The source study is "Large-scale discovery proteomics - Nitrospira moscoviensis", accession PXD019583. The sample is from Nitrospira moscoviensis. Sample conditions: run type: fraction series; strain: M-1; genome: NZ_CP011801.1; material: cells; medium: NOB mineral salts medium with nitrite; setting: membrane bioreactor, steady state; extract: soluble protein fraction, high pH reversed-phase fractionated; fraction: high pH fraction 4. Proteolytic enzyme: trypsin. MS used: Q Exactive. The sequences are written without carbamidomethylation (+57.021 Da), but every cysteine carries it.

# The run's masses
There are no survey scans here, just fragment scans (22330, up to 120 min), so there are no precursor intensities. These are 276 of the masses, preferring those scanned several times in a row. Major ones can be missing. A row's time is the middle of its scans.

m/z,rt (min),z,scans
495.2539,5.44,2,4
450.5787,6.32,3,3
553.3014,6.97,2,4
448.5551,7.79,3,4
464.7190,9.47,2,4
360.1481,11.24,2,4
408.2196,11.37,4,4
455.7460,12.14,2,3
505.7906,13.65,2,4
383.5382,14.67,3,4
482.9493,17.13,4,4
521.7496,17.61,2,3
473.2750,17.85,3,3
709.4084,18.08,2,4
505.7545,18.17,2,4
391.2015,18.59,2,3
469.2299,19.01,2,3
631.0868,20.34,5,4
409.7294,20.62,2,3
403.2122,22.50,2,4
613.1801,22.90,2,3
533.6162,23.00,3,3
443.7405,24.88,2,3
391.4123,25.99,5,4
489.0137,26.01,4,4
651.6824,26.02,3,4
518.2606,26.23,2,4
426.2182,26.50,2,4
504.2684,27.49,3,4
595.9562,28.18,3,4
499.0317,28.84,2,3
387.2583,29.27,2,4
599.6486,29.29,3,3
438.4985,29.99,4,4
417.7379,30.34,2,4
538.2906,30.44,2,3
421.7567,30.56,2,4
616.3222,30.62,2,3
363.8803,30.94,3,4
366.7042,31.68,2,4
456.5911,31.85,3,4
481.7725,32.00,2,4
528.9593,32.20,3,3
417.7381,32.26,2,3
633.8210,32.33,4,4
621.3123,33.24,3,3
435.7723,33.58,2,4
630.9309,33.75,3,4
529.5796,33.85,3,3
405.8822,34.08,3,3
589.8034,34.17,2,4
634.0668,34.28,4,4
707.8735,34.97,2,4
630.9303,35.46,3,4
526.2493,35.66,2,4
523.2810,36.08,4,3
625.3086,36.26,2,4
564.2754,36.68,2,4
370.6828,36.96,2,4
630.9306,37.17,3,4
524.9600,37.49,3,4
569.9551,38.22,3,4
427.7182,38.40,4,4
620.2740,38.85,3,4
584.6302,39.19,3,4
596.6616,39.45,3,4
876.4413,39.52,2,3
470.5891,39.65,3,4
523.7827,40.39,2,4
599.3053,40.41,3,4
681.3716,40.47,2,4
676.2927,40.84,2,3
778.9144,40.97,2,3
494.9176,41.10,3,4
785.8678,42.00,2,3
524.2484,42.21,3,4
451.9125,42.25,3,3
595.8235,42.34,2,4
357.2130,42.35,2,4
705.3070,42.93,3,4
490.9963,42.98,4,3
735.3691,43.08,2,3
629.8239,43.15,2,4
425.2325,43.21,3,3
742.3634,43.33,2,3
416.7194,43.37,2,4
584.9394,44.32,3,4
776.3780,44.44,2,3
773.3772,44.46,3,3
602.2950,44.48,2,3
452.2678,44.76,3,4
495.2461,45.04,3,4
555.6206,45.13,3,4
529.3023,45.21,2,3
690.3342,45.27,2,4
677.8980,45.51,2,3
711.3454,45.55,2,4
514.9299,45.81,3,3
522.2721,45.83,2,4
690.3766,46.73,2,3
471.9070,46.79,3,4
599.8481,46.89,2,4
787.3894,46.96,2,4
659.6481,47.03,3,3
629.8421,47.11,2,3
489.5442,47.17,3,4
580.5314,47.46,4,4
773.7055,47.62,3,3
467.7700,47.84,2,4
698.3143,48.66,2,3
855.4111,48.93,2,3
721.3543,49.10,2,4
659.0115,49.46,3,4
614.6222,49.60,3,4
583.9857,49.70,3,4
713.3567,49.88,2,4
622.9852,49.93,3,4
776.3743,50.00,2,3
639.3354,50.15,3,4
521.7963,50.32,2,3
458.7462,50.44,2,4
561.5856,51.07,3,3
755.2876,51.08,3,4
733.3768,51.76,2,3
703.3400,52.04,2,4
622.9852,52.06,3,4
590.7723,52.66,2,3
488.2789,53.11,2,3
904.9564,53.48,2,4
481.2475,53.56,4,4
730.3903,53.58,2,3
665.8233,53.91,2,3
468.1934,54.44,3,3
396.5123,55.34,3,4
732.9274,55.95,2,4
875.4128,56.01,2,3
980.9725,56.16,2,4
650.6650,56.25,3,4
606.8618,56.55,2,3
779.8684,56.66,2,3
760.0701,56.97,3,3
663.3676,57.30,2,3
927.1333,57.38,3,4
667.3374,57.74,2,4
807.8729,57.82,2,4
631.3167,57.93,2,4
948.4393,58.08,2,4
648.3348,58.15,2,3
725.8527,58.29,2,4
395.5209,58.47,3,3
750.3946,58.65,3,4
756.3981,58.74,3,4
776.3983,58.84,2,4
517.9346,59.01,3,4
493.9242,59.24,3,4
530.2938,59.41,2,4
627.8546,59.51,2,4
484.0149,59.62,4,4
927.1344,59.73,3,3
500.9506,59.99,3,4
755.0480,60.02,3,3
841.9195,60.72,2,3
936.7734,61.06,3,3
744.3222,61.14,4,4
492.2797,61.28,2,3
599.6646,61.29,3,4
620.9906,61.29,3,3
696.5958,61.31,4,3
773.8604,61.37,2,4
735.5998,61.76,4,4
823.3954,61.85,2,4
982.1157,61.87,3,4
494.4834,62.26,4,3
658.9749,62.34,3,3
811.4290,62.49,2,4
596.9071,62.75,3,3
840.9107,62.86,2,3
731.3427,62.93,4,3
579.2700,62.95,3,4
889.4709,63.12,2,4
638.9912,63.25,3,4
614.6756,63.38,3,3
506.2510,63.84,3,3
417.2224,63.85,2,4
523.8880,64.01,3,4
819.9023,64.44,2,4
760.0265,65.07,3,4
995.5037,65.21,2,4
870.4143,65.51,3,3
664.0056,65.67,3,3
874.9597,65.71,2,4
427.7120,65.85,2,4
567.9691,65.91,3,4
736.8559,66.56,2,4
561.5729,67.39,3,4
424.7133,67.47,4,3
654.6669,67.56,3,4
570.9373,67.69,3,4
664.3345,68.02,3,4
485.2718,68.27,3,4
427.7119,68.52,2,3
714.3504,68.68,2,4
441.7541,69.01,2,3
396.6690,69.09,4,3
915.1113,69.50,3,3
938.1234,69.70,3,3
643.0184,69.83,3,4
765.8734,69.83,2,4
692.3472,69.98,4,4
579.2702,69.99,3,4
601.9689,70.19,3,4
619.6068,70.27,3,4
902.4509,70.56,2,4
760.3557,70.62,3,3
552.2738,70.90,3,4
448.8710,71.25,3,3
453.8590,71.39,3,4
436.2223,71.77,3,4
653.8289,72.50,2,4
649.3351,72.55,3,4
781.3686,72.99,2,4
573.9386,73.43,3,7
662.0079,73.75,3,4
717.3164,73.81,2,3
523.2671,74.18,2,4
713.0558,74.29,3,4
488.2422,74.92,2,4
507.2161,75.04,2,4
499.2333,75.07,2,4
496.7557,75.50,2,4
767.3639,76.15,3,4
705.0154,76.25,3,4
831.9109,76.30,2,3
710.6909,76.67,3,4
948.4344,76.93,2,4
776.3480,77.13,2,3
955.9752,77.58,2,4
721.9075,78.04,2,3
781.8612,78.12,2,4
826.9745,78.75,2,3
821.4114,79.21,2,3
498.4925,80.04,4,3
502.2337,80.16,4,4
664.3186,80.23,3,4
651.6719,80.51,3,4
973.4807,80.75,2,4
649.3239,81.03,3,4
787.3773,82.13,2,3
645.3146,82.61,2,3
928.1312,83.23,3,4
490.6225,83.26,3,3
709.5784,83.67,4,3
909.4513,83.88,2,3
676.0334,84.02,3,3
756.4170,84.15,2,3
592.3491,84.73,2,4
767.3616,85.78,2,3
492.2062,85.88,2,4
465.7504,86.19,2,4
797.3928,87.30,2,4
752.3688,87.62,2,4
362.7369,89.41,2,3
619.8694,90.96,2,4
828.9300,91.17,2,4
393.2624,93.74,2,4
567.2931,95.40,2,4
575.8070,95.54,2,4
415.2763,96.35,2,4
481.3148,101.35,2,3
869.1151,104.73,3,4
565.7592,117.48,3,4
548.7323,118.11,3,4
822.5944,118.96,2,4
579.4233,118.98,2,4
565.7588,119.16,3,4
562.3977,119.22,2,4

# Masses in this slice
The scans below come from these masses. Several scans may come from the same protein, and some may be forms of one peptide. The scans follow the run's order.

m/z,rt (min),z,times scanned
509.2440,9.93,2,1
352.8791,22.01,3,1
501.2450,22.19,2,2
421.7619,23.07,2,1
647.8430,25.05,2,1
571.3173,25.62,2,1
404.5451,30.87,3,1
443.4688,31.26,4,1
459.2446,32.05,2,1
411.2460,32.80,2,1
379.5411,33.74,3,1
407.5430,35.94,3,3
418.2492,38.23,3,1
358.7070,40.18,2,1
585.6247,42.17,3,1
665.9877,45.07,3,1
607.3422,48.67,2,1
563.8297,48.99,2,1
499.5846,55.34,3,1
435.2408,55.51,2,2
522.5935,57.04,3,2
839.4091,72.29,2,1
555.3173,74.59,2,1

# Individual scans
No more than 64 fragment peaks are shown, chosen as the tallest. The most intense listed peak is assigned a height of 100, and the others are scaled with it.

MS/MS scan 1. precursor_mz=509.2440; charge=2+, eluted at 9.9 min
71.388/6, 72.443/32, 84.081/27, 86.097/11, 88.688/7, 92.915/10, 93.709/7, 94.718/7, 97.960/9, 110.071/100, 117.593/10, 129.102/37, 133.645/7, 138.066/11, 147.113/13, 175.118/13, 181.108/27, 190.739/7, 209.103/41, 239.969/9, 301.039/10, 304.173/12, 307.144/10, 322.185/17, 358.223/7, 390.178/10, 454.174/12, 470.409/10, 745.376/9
Annotation: 110.071: Imm-H, 209.103: b_2, 129.102: y_1-H2O, 181.108: a_2, 84.081: Imm-K-NH3, 322.185: b_3, 147.113: y_1, 454.174: y_3, 304.173: b_3-H2O, 86.097: Imm-L/I, 307.144: y_2, 390.178: y_3-CH4SO
Peptide candidates:
1) HAILEM[Oxidation]CK (confident)

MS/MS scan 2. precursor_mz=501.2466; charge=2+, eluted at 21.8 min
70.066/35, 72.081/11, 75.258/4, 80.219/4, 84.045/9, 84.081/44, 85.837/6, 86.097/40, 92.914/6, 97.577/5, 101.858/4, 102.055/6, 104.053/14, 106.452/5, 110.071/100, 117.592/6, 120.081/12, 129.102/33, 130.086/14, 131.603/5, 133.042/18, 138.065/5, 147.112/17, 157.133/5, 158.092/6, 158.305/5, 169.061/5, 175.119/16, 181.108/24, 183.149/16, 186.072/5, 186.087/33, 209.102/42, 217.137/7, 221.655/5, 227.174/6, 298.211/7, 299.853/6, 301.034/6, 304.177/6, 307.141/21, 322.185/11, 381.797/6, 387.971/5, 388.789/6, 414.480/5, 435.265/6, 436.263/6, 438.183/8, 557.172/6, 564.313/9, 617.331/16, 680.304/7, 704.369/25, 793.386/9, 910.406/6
Against scan 1, this peptide measures about 15.99 Da lighter. Recurring here: scan 1's b_2, b_3, y_1 and y_2. Shifted by that mass: that scan's y_3 to 438.183.
Annotation: 110.071: Imm-H, 84.081: Imm-K-NH3, 209.102: b_2, 86.097: Imm-L/I, 129.102: y_1-H2O, 181.108: a_2, 307.141: y_2, 133.042: Imm-C(cam), 147.112: y_1, 130.086: y_1-NH3, 104.053: Imm-M, 322.185: b_3, 793.386: y_6, 564.313: b_5, 84.045: Imm-E-H2O, 438.183: y_3, 298.211: int AIL, 680.304: y_5, 304.177: b_3-H2O, 435.265: b_4, 102.055: Imm-E, 227.174: int IL
Peptide candidates:
1) HAILEMCK (confident)

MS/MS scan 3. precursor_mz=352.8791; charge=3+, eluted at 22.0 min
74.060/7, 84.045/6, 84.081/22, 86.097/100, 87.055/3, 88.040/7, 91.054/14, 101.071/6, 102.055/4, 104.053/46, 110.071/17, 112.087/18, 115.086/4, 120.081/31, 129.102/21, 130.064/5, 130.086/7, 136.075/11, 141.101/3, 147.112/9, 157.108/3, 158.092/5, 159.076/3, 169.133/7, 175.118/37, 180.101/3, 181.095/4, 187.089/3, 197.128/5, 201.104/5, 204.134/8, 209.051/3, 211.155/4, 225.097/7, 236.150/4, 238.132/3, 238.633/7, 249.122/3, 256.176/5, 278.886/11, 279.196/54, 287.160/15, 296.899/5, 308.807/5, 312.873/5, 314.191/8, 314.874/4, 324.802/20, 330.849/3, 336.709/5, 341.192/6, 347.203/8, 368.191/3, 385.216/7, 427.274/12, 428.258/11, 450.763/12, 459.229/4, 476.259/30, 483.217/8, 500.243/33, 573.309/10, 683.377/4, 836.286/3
Annotation: 86.097: Imm-L/I, 279.196: y_4^2+, 175.118: y_1, 500.243: b_4, 120.081: b_2-NH3^2+, 112.087: Imm-R-NH3, 427.274: y_3-NH3, 450.763: y_7^2+, 483.217: b_4-NH3, 314.191: y_2-NH3, 347.203: p-NH3^3+, 88.040: Imm-D, 385.216: b_3, 84.045: Imm-E-H2O, 158.092: y_1-NH3, 256.176: b_2, 336.709: y_5^2+, 102.055: Imm-E, 368.191: b_3-NH3, 157.108: y_1-H2O
Peptide candidates:
1) RVEDILRR (confident)

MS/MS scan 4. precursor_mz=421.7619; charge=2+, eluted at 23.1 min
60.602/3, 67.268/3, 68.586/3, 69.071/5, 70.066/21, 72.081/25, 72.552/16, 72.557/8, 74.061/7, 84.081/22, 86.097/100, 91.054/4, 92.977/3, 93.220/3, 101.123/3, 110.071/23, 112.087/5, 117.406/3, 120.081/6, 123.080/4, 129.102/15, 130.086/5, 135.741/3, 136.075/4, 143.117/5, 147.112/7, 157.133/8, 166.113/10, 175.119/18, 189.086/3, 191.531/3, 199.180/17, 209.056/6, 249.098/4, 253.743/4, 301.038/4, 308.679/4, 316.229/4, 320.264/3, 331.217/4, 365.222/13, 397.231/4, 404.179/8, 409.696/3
Annotation: no assignments
Peptide candidates: not identified

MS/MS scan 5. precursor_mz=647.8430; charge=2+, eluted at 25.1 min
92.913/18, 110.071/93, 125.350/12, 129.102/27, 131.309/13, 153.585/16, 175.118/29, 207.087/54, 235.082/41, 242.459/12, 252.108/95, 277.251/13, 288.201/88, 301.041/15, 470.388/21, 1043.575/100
Annotation: 1043.575: y_10, 252.108: b_2, 110.071: Imm-H, 288.201: y_2, 235.082: b_2-NH3, 175.118: y_1
Peptide candidates:
1) HNPLASSTAQLR (probable)

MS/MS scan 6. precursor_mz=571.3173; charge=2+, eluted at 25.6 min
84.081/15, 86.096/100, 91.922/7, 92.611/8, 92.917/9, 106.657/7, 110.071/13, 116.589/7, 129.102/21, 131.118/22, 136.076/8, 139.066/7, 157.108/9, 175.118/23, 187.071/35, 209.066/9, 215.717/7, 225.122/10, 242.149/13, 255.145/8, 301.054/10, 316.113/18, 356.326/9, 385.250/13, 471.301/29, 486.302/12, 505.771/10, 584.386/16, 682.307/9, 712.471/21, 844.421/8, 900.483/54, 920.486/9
Annotation: 86.096: Imm-L/I, 900.483: y_9, 175.118: y_1, 242.149: b_2, 385.250: y_3, 486.302: y_4, 505.771: y_10-H2O^2+, 225.122: b_2-NH3, 157.108: y_1-H2O
Peptide candidates:
1) IQGSGNVTPLR (probable)

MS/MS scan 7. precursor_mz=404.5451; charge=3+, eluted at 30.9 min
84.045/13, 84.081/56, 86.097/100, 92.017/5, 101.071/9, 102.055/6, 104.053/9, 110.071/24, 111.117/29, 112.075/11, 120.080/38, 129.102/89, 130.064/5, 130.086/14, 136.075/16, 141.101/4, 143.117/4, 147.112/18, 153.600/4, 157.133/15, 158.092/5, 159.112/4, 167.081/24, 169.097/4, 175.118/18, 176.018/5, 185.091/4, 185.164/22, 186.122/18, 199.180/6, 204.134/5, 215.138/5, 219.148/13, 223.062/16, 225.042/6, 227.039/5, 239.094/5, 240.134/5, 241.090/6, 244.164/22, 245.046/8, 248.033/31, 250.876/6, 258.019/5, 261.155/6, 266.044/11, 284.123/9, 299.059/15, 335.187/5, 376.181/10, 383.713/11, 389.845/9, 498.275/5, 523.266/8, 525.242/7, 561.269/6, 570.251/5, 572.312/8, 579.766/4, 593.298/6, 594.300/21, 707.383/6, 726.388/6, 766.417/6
Annotation: 129.102: y_1-H2O, 84.081: Imm-K-NH3, 244.164: y_2, 147.112: y_1, 130.086: y_1-NH3, 84.045: Imm-E-H2O, 383.713: y_7^2+, 104.053: Imm-M, 572.312: y_5, 525.242: b_5-H2O, 102.055: a_1, 766.417: y_7, 335.187: y_6^2+
Peptide candidates:
1) EMGKPPAAWPK (probable)

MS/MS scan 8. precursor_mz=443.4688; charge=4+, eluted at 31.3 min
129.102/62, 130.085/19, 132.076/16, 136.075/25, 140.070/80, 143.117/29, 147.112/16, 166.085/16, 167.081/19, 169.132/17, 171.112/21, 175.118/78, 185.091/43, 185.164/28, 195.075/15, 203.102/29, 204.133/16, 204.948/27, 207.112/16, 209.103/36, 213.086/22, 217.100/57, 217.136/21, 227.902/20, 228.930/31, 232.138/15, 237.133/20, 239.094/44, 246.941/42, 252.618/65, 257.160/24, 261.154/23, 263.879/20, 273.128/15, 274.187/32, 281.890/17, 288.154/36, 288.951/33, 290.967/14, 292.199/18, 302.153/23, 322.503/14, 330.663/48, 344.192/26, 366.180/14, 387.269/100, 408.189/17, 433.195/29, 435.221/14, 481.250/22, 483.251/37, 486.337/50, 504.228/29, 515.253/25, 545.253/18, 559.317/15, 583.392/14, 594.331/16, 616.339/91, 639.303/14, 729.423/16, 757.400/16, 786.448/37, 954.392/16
Annotation: 129.102: y_1-H2O, 483.251: y_9-CH4SO^2+, 203.102: a_2, 344.192: y_4-CH4SO, 136.075: Imm-Y, 515.253: y_9^2+, 261.154: y_3, 481.250: y_5-CH4SO, 213.086: b_2-H2O, 130.085: y_1-NH3, 545.253: y_5, 408.189: y_4, 204.133: y_2, 147.112: y_1, 757.400: y_7-CH4SO, 594.331: y_6-CH4SO, 273.128: y_5^2+
Peptide candidates:
1) ETNQGLVHAYIHM[Oxidation]GGK (probable)
Looks chimeric with: HASHAVGAGSADGHSVDAPVLVR, 5+, precursor 442.83. Ions: 175.118: y_1, 209.103: b_2, 274.187: y_2, 387.269: y_3, 433.195: b_4, 486.337: y_4, 504.228: b_5, 583.392: y_5

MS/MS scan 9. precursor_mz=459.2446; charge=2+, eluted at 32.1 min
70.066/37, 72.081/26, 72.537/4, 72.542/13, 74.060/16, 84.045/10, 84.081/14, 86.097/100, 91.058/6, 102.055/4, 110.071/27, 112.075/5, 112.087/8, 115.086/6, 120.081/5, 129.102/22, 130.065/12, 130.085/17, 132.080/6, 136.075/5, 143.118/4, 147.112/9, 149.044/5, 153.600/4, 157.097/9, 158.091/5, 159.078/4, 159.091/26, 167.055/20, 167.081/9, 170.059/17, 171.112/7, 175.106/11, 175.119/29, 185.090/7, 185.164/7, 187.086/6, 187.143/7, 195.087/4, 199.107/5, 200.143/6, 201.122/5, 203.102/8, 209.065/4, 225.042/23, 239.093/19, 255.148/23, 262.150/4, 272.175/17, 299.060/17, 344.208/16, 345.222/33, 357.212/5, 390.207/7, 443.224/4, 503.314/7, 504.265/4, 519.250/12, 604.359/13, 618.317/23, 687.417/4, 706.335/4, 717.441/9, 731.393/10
Annotation: 86.097: Imm-L/I, 175.119: y_1, 72.081: Imm-V, 159.091: Imm-W, 618.317: y_5, 272.175: a_2, 519.250: y_4, 731.393: y_6, 84.045: Imm-E-H2O, 112.087: Imm-R-NH3, 390.207: y_3, 158.091: y_1-NH3, 262.150: y_2, 102.055: Imm-E
Peptide candidates:
1) WLVEQSR (confident)

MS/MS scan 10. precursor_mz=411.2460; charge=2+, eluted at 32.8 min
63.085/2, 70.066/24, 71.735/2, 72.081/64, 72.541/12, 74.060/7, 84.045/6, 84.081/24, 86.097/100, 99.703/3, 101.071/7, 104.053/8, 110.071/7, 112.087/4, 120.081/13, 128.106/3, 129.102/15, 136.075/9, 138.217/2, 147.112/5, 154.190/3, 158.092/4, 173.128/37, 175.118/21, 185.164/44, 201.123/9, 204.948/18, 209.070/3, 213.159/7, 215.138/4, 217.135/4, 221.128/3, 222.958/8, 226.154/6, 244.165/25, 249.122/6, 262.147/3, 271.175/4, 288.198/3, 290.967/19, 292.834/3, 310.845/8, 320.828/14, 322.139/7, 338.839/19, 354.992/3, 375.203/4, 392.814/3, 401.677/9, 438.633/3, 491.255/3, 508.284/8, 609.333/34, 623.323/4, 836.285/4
Annotation: 86.097: Imm-L/I, 72.081: Imm-V, 185.164: a_2, 609.333: y_5, 175.118: y_1, 136.075: Imm-Y, 508.284: y_4, 74.060: Imm-T, 322.139: int TGY, 213.159: b_2, 112.087: Imm-R-NH3, 158.092: y_1-NH3, 271.175: y_2-NH3, 215.138: int IT, 491.255: y_4-NH3, 288.198: y_2
Peptide candidates:
1) VITGYLR (probable)

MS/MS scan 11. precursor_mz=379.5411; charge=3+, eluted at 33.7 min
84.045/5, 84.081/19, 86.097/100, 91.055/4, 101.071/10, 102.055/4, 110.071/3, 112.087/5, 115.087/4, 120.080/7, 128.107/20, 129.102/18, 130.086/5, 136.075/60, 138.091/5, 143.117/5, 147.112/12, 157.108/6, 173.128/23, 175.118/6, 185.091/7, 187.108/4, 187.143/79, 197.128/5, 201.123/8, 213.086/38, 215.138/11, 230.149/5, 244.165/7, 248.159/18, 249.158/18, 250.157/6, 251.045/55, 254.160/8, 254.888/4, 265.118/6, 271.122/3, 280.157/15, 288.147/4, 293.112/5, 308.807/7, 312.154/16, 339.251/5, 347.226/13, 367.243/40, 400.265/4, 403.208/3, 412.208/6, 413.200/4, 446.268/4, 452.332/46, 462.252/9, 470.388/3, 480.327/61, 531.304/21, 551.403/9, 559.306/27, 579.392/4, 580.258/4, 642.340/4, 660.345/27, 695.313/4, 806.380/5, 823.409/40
Annotation: 86.097: Imm-L/I, 136.075: Imm-Y, 823.409: y_6, 660.345: y_5, 173.128: a_2, 531.304: y_4, 84.081: Imm-K-NH3, 129.102: y_1-H2O, 147.112: y_1, 201.123: b_2, 244.165: y_2, 412.208: y_6^2+, 112.087: Imm-R-NH3, 84.045: Imm-E-H2O, 806.380: y_6-NH3, 130.086: y_1-NH3, 102.055: Imm-E, 642.340: y_5-H2O, 400.265: y_3, 403.208: y_6-H2O^2+
Peptide candidates:
1) VTLYEMRPK (confident)
Looks chimeric with: RPIIVPDVTK, 3+, precursor 379.90. Ions: 248.159: y_2, 254.160: b_2, 347.226: y_3, 367.243: b_3, 462.252: y_4, 480.327: b_4, 559.306: y_5, 579.392: b_5

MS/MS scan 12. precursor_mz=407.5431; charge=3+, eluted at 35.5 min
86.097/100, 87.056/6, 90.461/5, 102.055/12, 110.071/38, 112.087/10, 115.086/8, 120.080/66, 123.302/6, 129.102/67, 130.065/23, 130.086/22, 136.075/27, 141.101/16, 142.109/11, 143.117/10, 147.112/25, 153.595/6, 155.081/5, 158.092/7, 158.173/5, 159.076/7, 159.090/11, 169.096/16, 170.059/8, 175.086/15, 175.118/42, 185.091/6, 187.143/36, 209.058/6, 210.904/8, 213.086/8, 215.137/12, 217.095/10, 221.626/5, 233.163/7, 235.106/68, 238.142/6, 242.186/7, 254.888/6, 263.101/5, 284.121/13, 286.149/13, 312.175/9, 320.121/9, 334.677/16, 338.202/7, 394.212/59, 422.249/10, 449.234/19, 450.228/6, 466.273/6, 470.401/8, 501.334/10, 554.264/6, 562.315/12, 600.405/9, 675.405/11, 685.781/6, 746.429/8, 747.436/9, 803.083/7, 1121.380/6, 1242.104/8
Annotation: 86.097: Imm-L/I, 235.106: a_2, 120.080: Imm-F, 175.118: y_1, 110.071: Imm-H, 449.234: y_3, 284.121: int DPA, 562.315: y_4, 675.405: y_5, 422.249: y_7^2+, 112.087: Imm-R-NH3, 312.175: y_2, 746.429: y_6, 338.202: y_5^2+, 158.092: y_1-NH3, 263.101: b_2
Peptide candidates:
1) DFDPALLHHR (confident)

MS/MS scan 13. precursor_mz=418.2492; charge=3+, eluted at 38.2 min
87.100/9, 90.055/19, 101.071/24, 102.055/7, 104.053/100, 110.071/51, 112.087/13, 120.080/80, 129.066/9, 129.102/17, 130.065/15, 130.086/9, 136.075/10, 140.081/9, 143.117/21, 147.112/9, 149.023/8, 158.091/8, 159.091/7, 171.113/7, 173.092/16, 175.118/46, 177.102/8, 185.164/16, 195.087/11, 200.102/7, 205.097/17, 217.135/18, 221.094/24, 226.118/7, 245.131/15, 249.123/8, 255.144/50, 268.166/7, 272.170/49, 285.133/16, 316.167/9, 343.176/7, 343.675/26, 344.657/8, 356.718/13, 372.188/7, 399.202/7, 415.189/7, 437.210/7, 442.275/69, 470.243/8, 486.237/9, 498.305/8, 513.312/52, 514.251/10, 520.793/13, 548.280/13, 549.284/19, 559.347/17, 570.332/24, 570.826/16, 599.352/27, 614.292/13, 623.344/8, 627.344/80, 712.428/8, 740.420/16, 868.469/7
Annotation: 627.344: b_5, 442.275: y_4, 513.312: y_5, 255.144: y_2-NH3, 272.170: y_2, 175.118: y_1, 599.352: a_5, 570.332: y_10^2+, 185.164: a_2, 740.420: b_6, 520.793: y_9^2+, 112.087: Imm-R-NH3, 158.091: y_1-NH3, 498.305: b_4, 712.428: a_6, 102.055: Imm-E, 415.189: int REE, 268.166: int GIP
Peptide candidates:
1) IVREEIAGIPR (confident)

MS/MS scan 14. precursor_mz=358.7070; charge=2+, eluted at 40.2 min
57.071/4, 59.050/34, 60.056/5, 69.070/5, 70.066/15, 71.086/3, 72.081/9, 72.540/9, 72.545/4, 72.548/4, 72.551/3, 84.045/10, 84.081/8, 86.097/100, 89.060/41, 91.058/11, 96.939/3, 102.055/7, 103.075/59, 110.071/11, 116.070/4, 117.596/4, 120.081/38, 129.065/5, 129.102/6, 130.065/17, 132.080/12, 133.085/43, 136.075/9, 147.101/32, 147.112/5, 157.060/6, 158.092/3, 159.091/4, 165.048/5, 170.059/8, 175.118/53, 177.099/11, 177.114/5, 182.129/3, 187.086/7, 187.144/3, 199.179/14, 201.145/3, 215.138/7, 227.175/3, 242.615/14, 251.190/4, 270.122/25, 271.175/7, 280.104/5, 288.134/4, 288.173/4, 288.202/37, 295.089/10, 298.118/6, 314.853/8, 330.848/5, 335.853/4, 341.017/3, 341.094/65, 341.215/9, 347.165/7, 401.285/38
Annotation: no assignments
Peptide candidates: unassigned

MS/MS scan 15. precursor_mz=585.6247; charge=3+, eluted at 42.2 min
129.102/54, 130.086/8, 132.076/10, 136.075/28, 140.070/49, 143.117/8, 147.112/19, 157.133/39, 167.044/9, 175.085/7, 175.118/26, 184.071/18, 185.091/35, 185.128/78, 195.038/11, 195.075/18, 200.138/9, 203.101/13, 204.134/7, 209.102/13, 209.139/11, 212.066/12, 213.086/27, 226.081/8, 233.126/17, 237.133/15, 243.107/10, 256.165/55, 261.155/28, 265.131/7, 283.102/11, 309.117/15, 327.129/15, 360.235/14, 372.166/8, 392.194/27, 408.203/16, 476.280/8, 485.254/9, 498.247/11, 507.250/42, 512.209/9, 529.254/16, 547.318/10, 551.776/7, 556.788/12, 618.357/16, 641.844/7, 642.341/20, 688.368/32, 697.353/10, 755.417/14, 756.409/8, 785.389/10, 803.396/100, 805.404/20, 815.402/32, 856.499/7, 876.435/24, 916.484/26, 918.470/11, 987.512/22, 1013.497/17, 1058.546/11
Compared with scan 8, the neutral mass is about 15.99 Da lighter. The peaks in common include scan 8's y_1, y_2 and y_3. Shifted by that mass, divided by the ion's charge: scan 8's y_4 to 392.194, y_5 to 529.254, y_5^2+ to 265.131, y_9^2+ to 507.250.
Annotation: 129.102: y_1-H2O, 507.250: y_9^2+, 136.075: Imm-Y, 261.155: y_3, 213.086: b_2-H2O, 392.194: y_4, 876.435: y_8, 642.341: y_6, 805.404: y_7, 147.112: y_1, 1013.497: y_9, 529.254: y_5, 327.129: b_3-H2O, 203.101: a_2, 556.788: y_10^2+, 697.353: y_13-NH3^2+, 512.209: b_5-H2O, 485.254: int HAYI, 130.086: y_1-NH3, 372.166: int HAY, 204.134: y_2, 641.844: y_12^2+, 265.131: y_5^2+
Peptide candidates:
1) ETNQGLVHAYIHMGGK (confident)

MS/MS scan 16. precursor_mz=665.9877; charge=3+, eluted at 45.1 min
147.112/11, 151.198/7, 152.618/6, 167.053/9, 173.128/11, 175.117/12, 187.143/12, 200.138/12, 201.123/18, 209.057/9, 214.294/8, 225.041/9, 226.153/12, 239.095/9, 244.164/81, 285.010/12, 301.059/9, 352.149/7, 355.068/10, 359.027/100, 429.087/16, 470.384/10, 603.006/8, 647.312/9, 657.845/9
Annotation: no assignments
Peptide candidates: none found

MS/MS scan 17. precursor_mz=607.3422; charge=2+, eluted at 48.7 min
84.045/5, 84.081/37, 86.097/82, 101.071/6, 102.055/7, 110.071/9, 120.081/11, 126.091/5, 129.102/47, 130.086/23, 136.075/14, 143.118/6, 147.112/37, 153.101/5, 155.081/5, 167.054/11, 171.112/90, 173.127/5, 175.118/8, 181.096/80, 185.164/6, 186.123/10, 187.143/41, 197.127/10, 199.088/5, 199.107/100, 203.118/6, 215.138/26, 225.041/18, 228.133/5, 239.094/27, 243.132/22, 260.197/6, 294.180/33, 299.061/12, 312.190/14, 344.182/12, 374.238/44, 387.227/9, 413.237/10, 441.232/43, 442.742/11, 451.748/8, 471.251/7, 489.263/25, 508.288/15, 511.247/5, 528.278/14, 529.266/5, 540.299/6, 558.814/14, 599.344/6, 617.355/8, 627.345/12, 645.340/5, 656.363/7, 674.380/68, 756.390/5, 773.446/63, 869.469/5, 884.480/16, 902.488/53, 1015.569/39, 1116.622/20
Annotation: no assignments
Peptide candidates: no peptide assigned

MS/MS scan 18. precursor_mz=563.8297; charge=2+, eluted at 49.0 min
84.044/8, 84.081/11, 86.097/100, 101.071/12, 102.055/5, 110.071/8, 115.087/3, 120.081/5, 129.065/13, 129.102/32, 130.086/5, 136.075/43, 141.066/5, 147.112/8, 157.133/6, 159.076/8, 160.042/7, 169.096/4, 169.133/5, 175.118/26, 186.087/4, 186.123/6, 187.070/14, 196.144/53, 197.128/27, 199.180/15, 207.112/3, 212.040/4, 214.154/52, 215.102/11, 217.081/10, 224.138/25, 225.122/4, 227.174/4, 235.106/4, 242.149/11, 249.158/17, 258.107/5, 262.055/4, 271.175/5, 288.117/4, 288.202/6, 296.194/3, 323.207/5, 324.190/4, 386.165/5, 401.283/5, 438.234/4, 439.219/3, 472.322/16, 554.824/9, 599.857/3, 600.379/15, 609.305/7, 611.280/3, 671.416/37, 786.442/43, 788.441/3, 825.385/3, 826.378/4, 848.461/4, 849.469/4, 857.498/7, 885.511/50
Annotation: 86.097: Imm-L/I, 214.154: a_2, 885.511: y_8, 786.442: y_7, 671.416: y_6, 175.118: y_1, 224.138: b_2-H2O, 472.322: y_4, 600.379: y_5, 199.180: int II-CO, 187.070: int DA, 101.071: a_1, 242.149: b_2, 215.102: int VD, 554.824: p-H2O^2+, 84.044: Imm-Q-NH3, 159.076: int DA-CO, 288.202: y_2, 323.207: b_3-H2O, 401.283: y_3, 386.165: int DAQA, 271.175: y_2-NH3, 438.234: b_4-H2O, 225.122: b_2-NH3, 227.174: int II, 324.190: b_3-NH3, 439.219: b_4-NH3
Peptide candidates:
1) QIVDAQAIIR (confident)

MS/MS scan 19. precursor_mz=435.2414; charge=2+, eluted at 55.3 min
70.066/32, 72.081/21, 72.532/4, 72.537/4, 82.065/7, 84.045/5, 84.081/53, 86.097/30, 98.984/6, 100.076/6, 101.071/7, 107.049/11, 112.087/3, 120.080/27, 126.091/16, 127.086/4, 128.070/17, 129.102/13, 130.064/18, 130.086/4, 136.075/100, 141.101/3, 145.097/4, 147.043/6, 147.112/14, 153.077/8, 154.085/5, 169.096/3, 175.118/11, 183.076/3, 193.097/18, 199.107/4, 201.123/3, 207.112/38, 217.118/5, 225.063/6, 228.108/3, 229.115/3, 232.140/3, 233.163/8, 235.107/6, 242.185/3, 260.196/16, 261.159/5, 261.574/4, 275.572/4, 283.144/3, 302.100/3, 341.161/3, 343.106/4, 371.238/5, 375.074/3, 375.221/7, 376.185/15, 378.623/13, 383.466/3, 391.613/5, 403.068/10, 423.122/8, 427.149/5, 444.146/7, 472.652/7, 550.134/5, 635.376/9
Annotation: 136.075: Imm-Y, 84.081: Imm-K-NH3, 207.112: a_2, 86.097: Imm-L/I, 120.080: Imm-F, 260.196: y_2, 376.185: int FID, 147.112: y_1, 129.102: y_1-H2O, 635.376: y_5, 375.221: y_3, 235.107: b_2, 130.086: y_1-NH3, 242.185: y_2-H2O
Peptide candidates:
1) AYFIDLK (probable)

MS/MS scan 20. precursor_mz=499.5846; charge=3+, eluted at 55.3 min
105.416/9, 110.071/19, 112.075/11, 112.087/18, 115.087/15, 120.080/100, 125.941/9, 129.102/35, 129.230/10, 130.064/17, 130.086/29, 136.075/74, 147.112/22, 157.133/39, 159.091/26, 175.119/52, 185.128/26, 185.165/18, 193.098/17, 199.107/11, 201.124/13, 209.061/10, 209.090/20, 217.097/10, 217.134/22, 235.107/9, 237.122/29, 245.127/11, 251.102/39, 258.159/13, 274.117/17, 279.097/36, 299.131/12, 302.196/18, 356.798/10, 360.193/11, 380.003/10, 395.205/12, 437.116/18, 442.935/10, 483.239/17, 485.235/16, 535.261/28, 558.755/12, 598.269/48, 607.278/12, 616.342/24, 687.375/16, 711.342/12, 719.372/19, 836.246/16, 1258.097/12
Annotation: no assignments
Peptide candidates: no peptide assigned

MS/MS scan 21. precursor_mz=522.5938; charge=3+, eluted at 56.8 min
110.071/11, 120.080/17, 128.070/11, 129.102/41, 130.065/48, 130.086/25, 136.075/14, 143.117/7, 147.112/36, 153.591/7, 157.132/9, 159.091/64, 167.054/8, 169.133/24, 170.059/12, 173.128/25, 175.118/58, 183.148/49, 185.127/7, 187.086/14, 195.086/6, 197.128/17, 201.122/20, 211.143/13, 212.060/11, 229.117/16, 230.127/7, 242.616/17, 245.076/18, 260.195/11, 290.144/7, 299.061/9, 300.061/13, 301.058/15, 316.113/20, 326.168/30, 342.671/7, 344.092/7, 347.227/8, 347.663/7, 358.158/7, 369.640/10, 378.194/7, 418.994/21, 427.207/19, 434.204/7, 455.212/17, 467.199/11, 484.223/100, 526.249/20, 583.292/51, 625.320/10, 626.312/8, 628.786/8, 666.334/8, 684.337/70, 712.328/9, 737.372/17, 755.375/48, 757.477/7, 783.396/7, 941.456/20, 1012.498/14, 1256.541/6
Annotation: 484.223: y_4, 684.337: y_6, 159.091: Imm-W, 175.118: y_1, 583.292: y_5, 183.148: int PL-CO, 755.375: y_7, 326.168: int PLD, 173.128: int TV-CO, 169.133: a_2, 316.113: int DEA, 941.456: y_8, 201.122: int TV, 526.249: int PLDEA, 427.207: y_3, 245.076: int DE, 455.212: int PLDE, 242.616: y_4^2+, 737.372: y_7-H2O, 197.128: b_2, 229.117: int LD, 1012.498: y_9, 211.143: int PL, 110.071: Imm-H, 467.199: y_4-NH3, 625.320: b_6, 712.328: int PLDEAW, 628.786: y_11^2+, 666.334: y_6-H2O, 290.144: y_2, 342.671: y_6^2+, 378.194: y_7^2+, 358.158: int LDE, 1256.541: y_11, 195.086: int GH
Peptide candidates:
1) VPLDEAWATVGHDR (confident)

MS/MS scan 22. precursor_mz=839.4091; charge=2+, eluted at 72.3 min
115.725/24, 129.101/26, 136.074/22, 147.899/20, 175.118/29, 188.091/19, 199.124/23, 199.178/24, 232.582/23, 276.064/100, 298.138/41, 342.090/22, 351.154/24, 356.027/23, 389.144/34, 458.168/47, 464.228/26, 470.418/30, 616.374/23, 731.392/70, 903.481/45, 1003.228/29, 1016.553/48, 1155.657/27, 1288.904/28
Annotation: 276.064: b_2, 731.392: y_7, 1016.553: y_10, 903.481: y_9, 389.144: b_3, 129.101: y_1-H2O, 464.228: y_4
Peptide candidates:
1) DCLCIIATGPLTSEK (probable)

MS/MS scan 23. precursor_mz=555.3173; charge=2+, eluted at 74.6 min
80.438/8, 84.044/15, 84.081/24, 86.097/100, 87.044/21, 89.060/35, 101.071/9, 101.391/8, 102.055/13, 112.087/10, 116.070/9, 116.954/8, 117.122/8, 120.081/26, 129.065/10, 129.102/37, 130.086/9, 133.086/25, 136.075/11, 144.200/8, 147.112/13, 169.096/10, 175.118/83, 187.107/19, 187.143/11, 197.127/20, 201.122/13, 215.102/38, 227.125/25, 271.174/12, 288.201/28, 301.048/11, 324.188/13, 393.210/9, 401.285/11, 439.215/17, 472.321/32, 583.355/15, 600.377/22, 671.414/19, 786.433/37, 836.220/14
Against scan 18, this peptide measures about 17.02 Da lighter. Shared peaks include that scan's y_1, y_2, y_3, y_4, y_5, y_6 and y_7.
Annotation: 86.097: Imm-L/I, 175.118: y_1, 215.102: int VD, 786.433: y_7, 472.321: y_4, 288.201: y_2, 600.377: y_5, 197.127: a_2, 187.107: int VD-CO, 671.414: y_6, 439.215: b_4, 583.355: y_5-NH3, 84.044: a_1, 324.188: b_3, 271.174: y_2-NH3, 401.285: y_3, 112.087: Imm-R-NH3, 101.071: Imm-Q
Peptide candidates:
1) [Gln->pyro-Glu]-QIVDAQAIIR (confident)

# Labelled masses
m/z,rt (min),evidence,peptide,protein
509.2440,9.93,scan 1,HAILEM[Oxidation]CK,hemE
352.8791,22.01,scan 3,RVEDILRR,hemE
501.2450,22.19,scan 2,HAILEMCK,hemE
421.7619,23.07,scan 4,unlabelled,-
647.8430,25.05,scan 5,HNPLASSTAQLR,Arsenosugar biosynthesis radical SAM protein ArsS-like C-terminal domain-containing protein (A0A0K2GHU4)
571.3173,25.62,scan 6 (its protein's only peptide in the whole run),IQGSGNVTPLR,pilT (rests on one peptide)
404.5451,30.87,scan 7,EMGKPPAAWPK,tsf
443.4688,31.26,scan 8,ETNQGLVHAYIHM[Oxidation]GGK,tsf
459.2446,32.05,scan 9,WLVEQSR,Arsenosugar biosynthesis radical SAM protein ArsS-like C-terminal domain-containing protein (A0A0K2GHU4)
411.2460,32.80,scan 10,VITGYLR,hemE
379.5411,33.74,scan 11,VTLYEMRPK,trmFO
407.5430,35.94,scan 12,DFDPALLHHR,Arsenosugar biosynthesis radical SAM protein ArsS-like C-terminal domain-containing protein (A0A0K2GHU4)
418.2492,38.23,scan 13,IVREEIAGIPR,trmFO
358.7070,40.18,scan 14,unlabelled,-
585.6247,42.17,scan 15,ETNQGLVHAYIHMGGK,tsf
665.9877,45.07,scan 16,unlabelled,-
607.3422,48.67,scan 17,unlabelled,-
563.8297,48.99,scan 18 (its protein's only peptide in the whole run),QIVDAQAIIR,cbiH (rests on one peptide)
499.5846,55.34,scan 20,unlabelled,-
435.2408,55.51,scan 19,AYFIDLK,Sulfatase-modifying factor enzyme-like domain-containing protein (A0A0K2GGS3)
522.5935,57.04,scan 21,VPLDEAWATVGHDR,hemE
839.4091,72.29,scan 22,DCLCIIATGPLTSEK,trmFO
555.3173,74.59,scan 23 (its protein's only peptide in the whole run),[Gln->pyro-Glu]-QIVDAQAIIR,cbiH (rests on one peptide)

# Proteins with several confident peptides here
- Scans 1, 2, 3, 10 and 21: 4 peptides of Uroporphyrinogen decarboxylase (hemE, A0A0K2G989). These scans cover residues 39-46, 182-188, 263-276 and 297-304 of its 341 residues.
- Scans 5, 9 and 12: 3 peptides of Arsenosugar biosynthesis radical SAM protein ArsS-like C-terminal domain-containing protein (NITMOv2_4158, A0A0K2GHU4). These scans cover residues 9-20, 112-118 and 311-320 of its 344 residues.
- Scans 7, 8 and 15: 2 peptides of Elongation factor Ts (tsf, A0A0K2GC36). These scans cover residues 55-70 and 132-142 of its 198 residues.
- Scans 11, 13 and 22: 3 peptides of Methylenetetrahydrofolate--tRNA-(uracil-5-)-methyltransferase TrmFO (trmFO, A0A0K2G6Q1). These scans cover residues 28-36 and 117-142 of its 438 residues.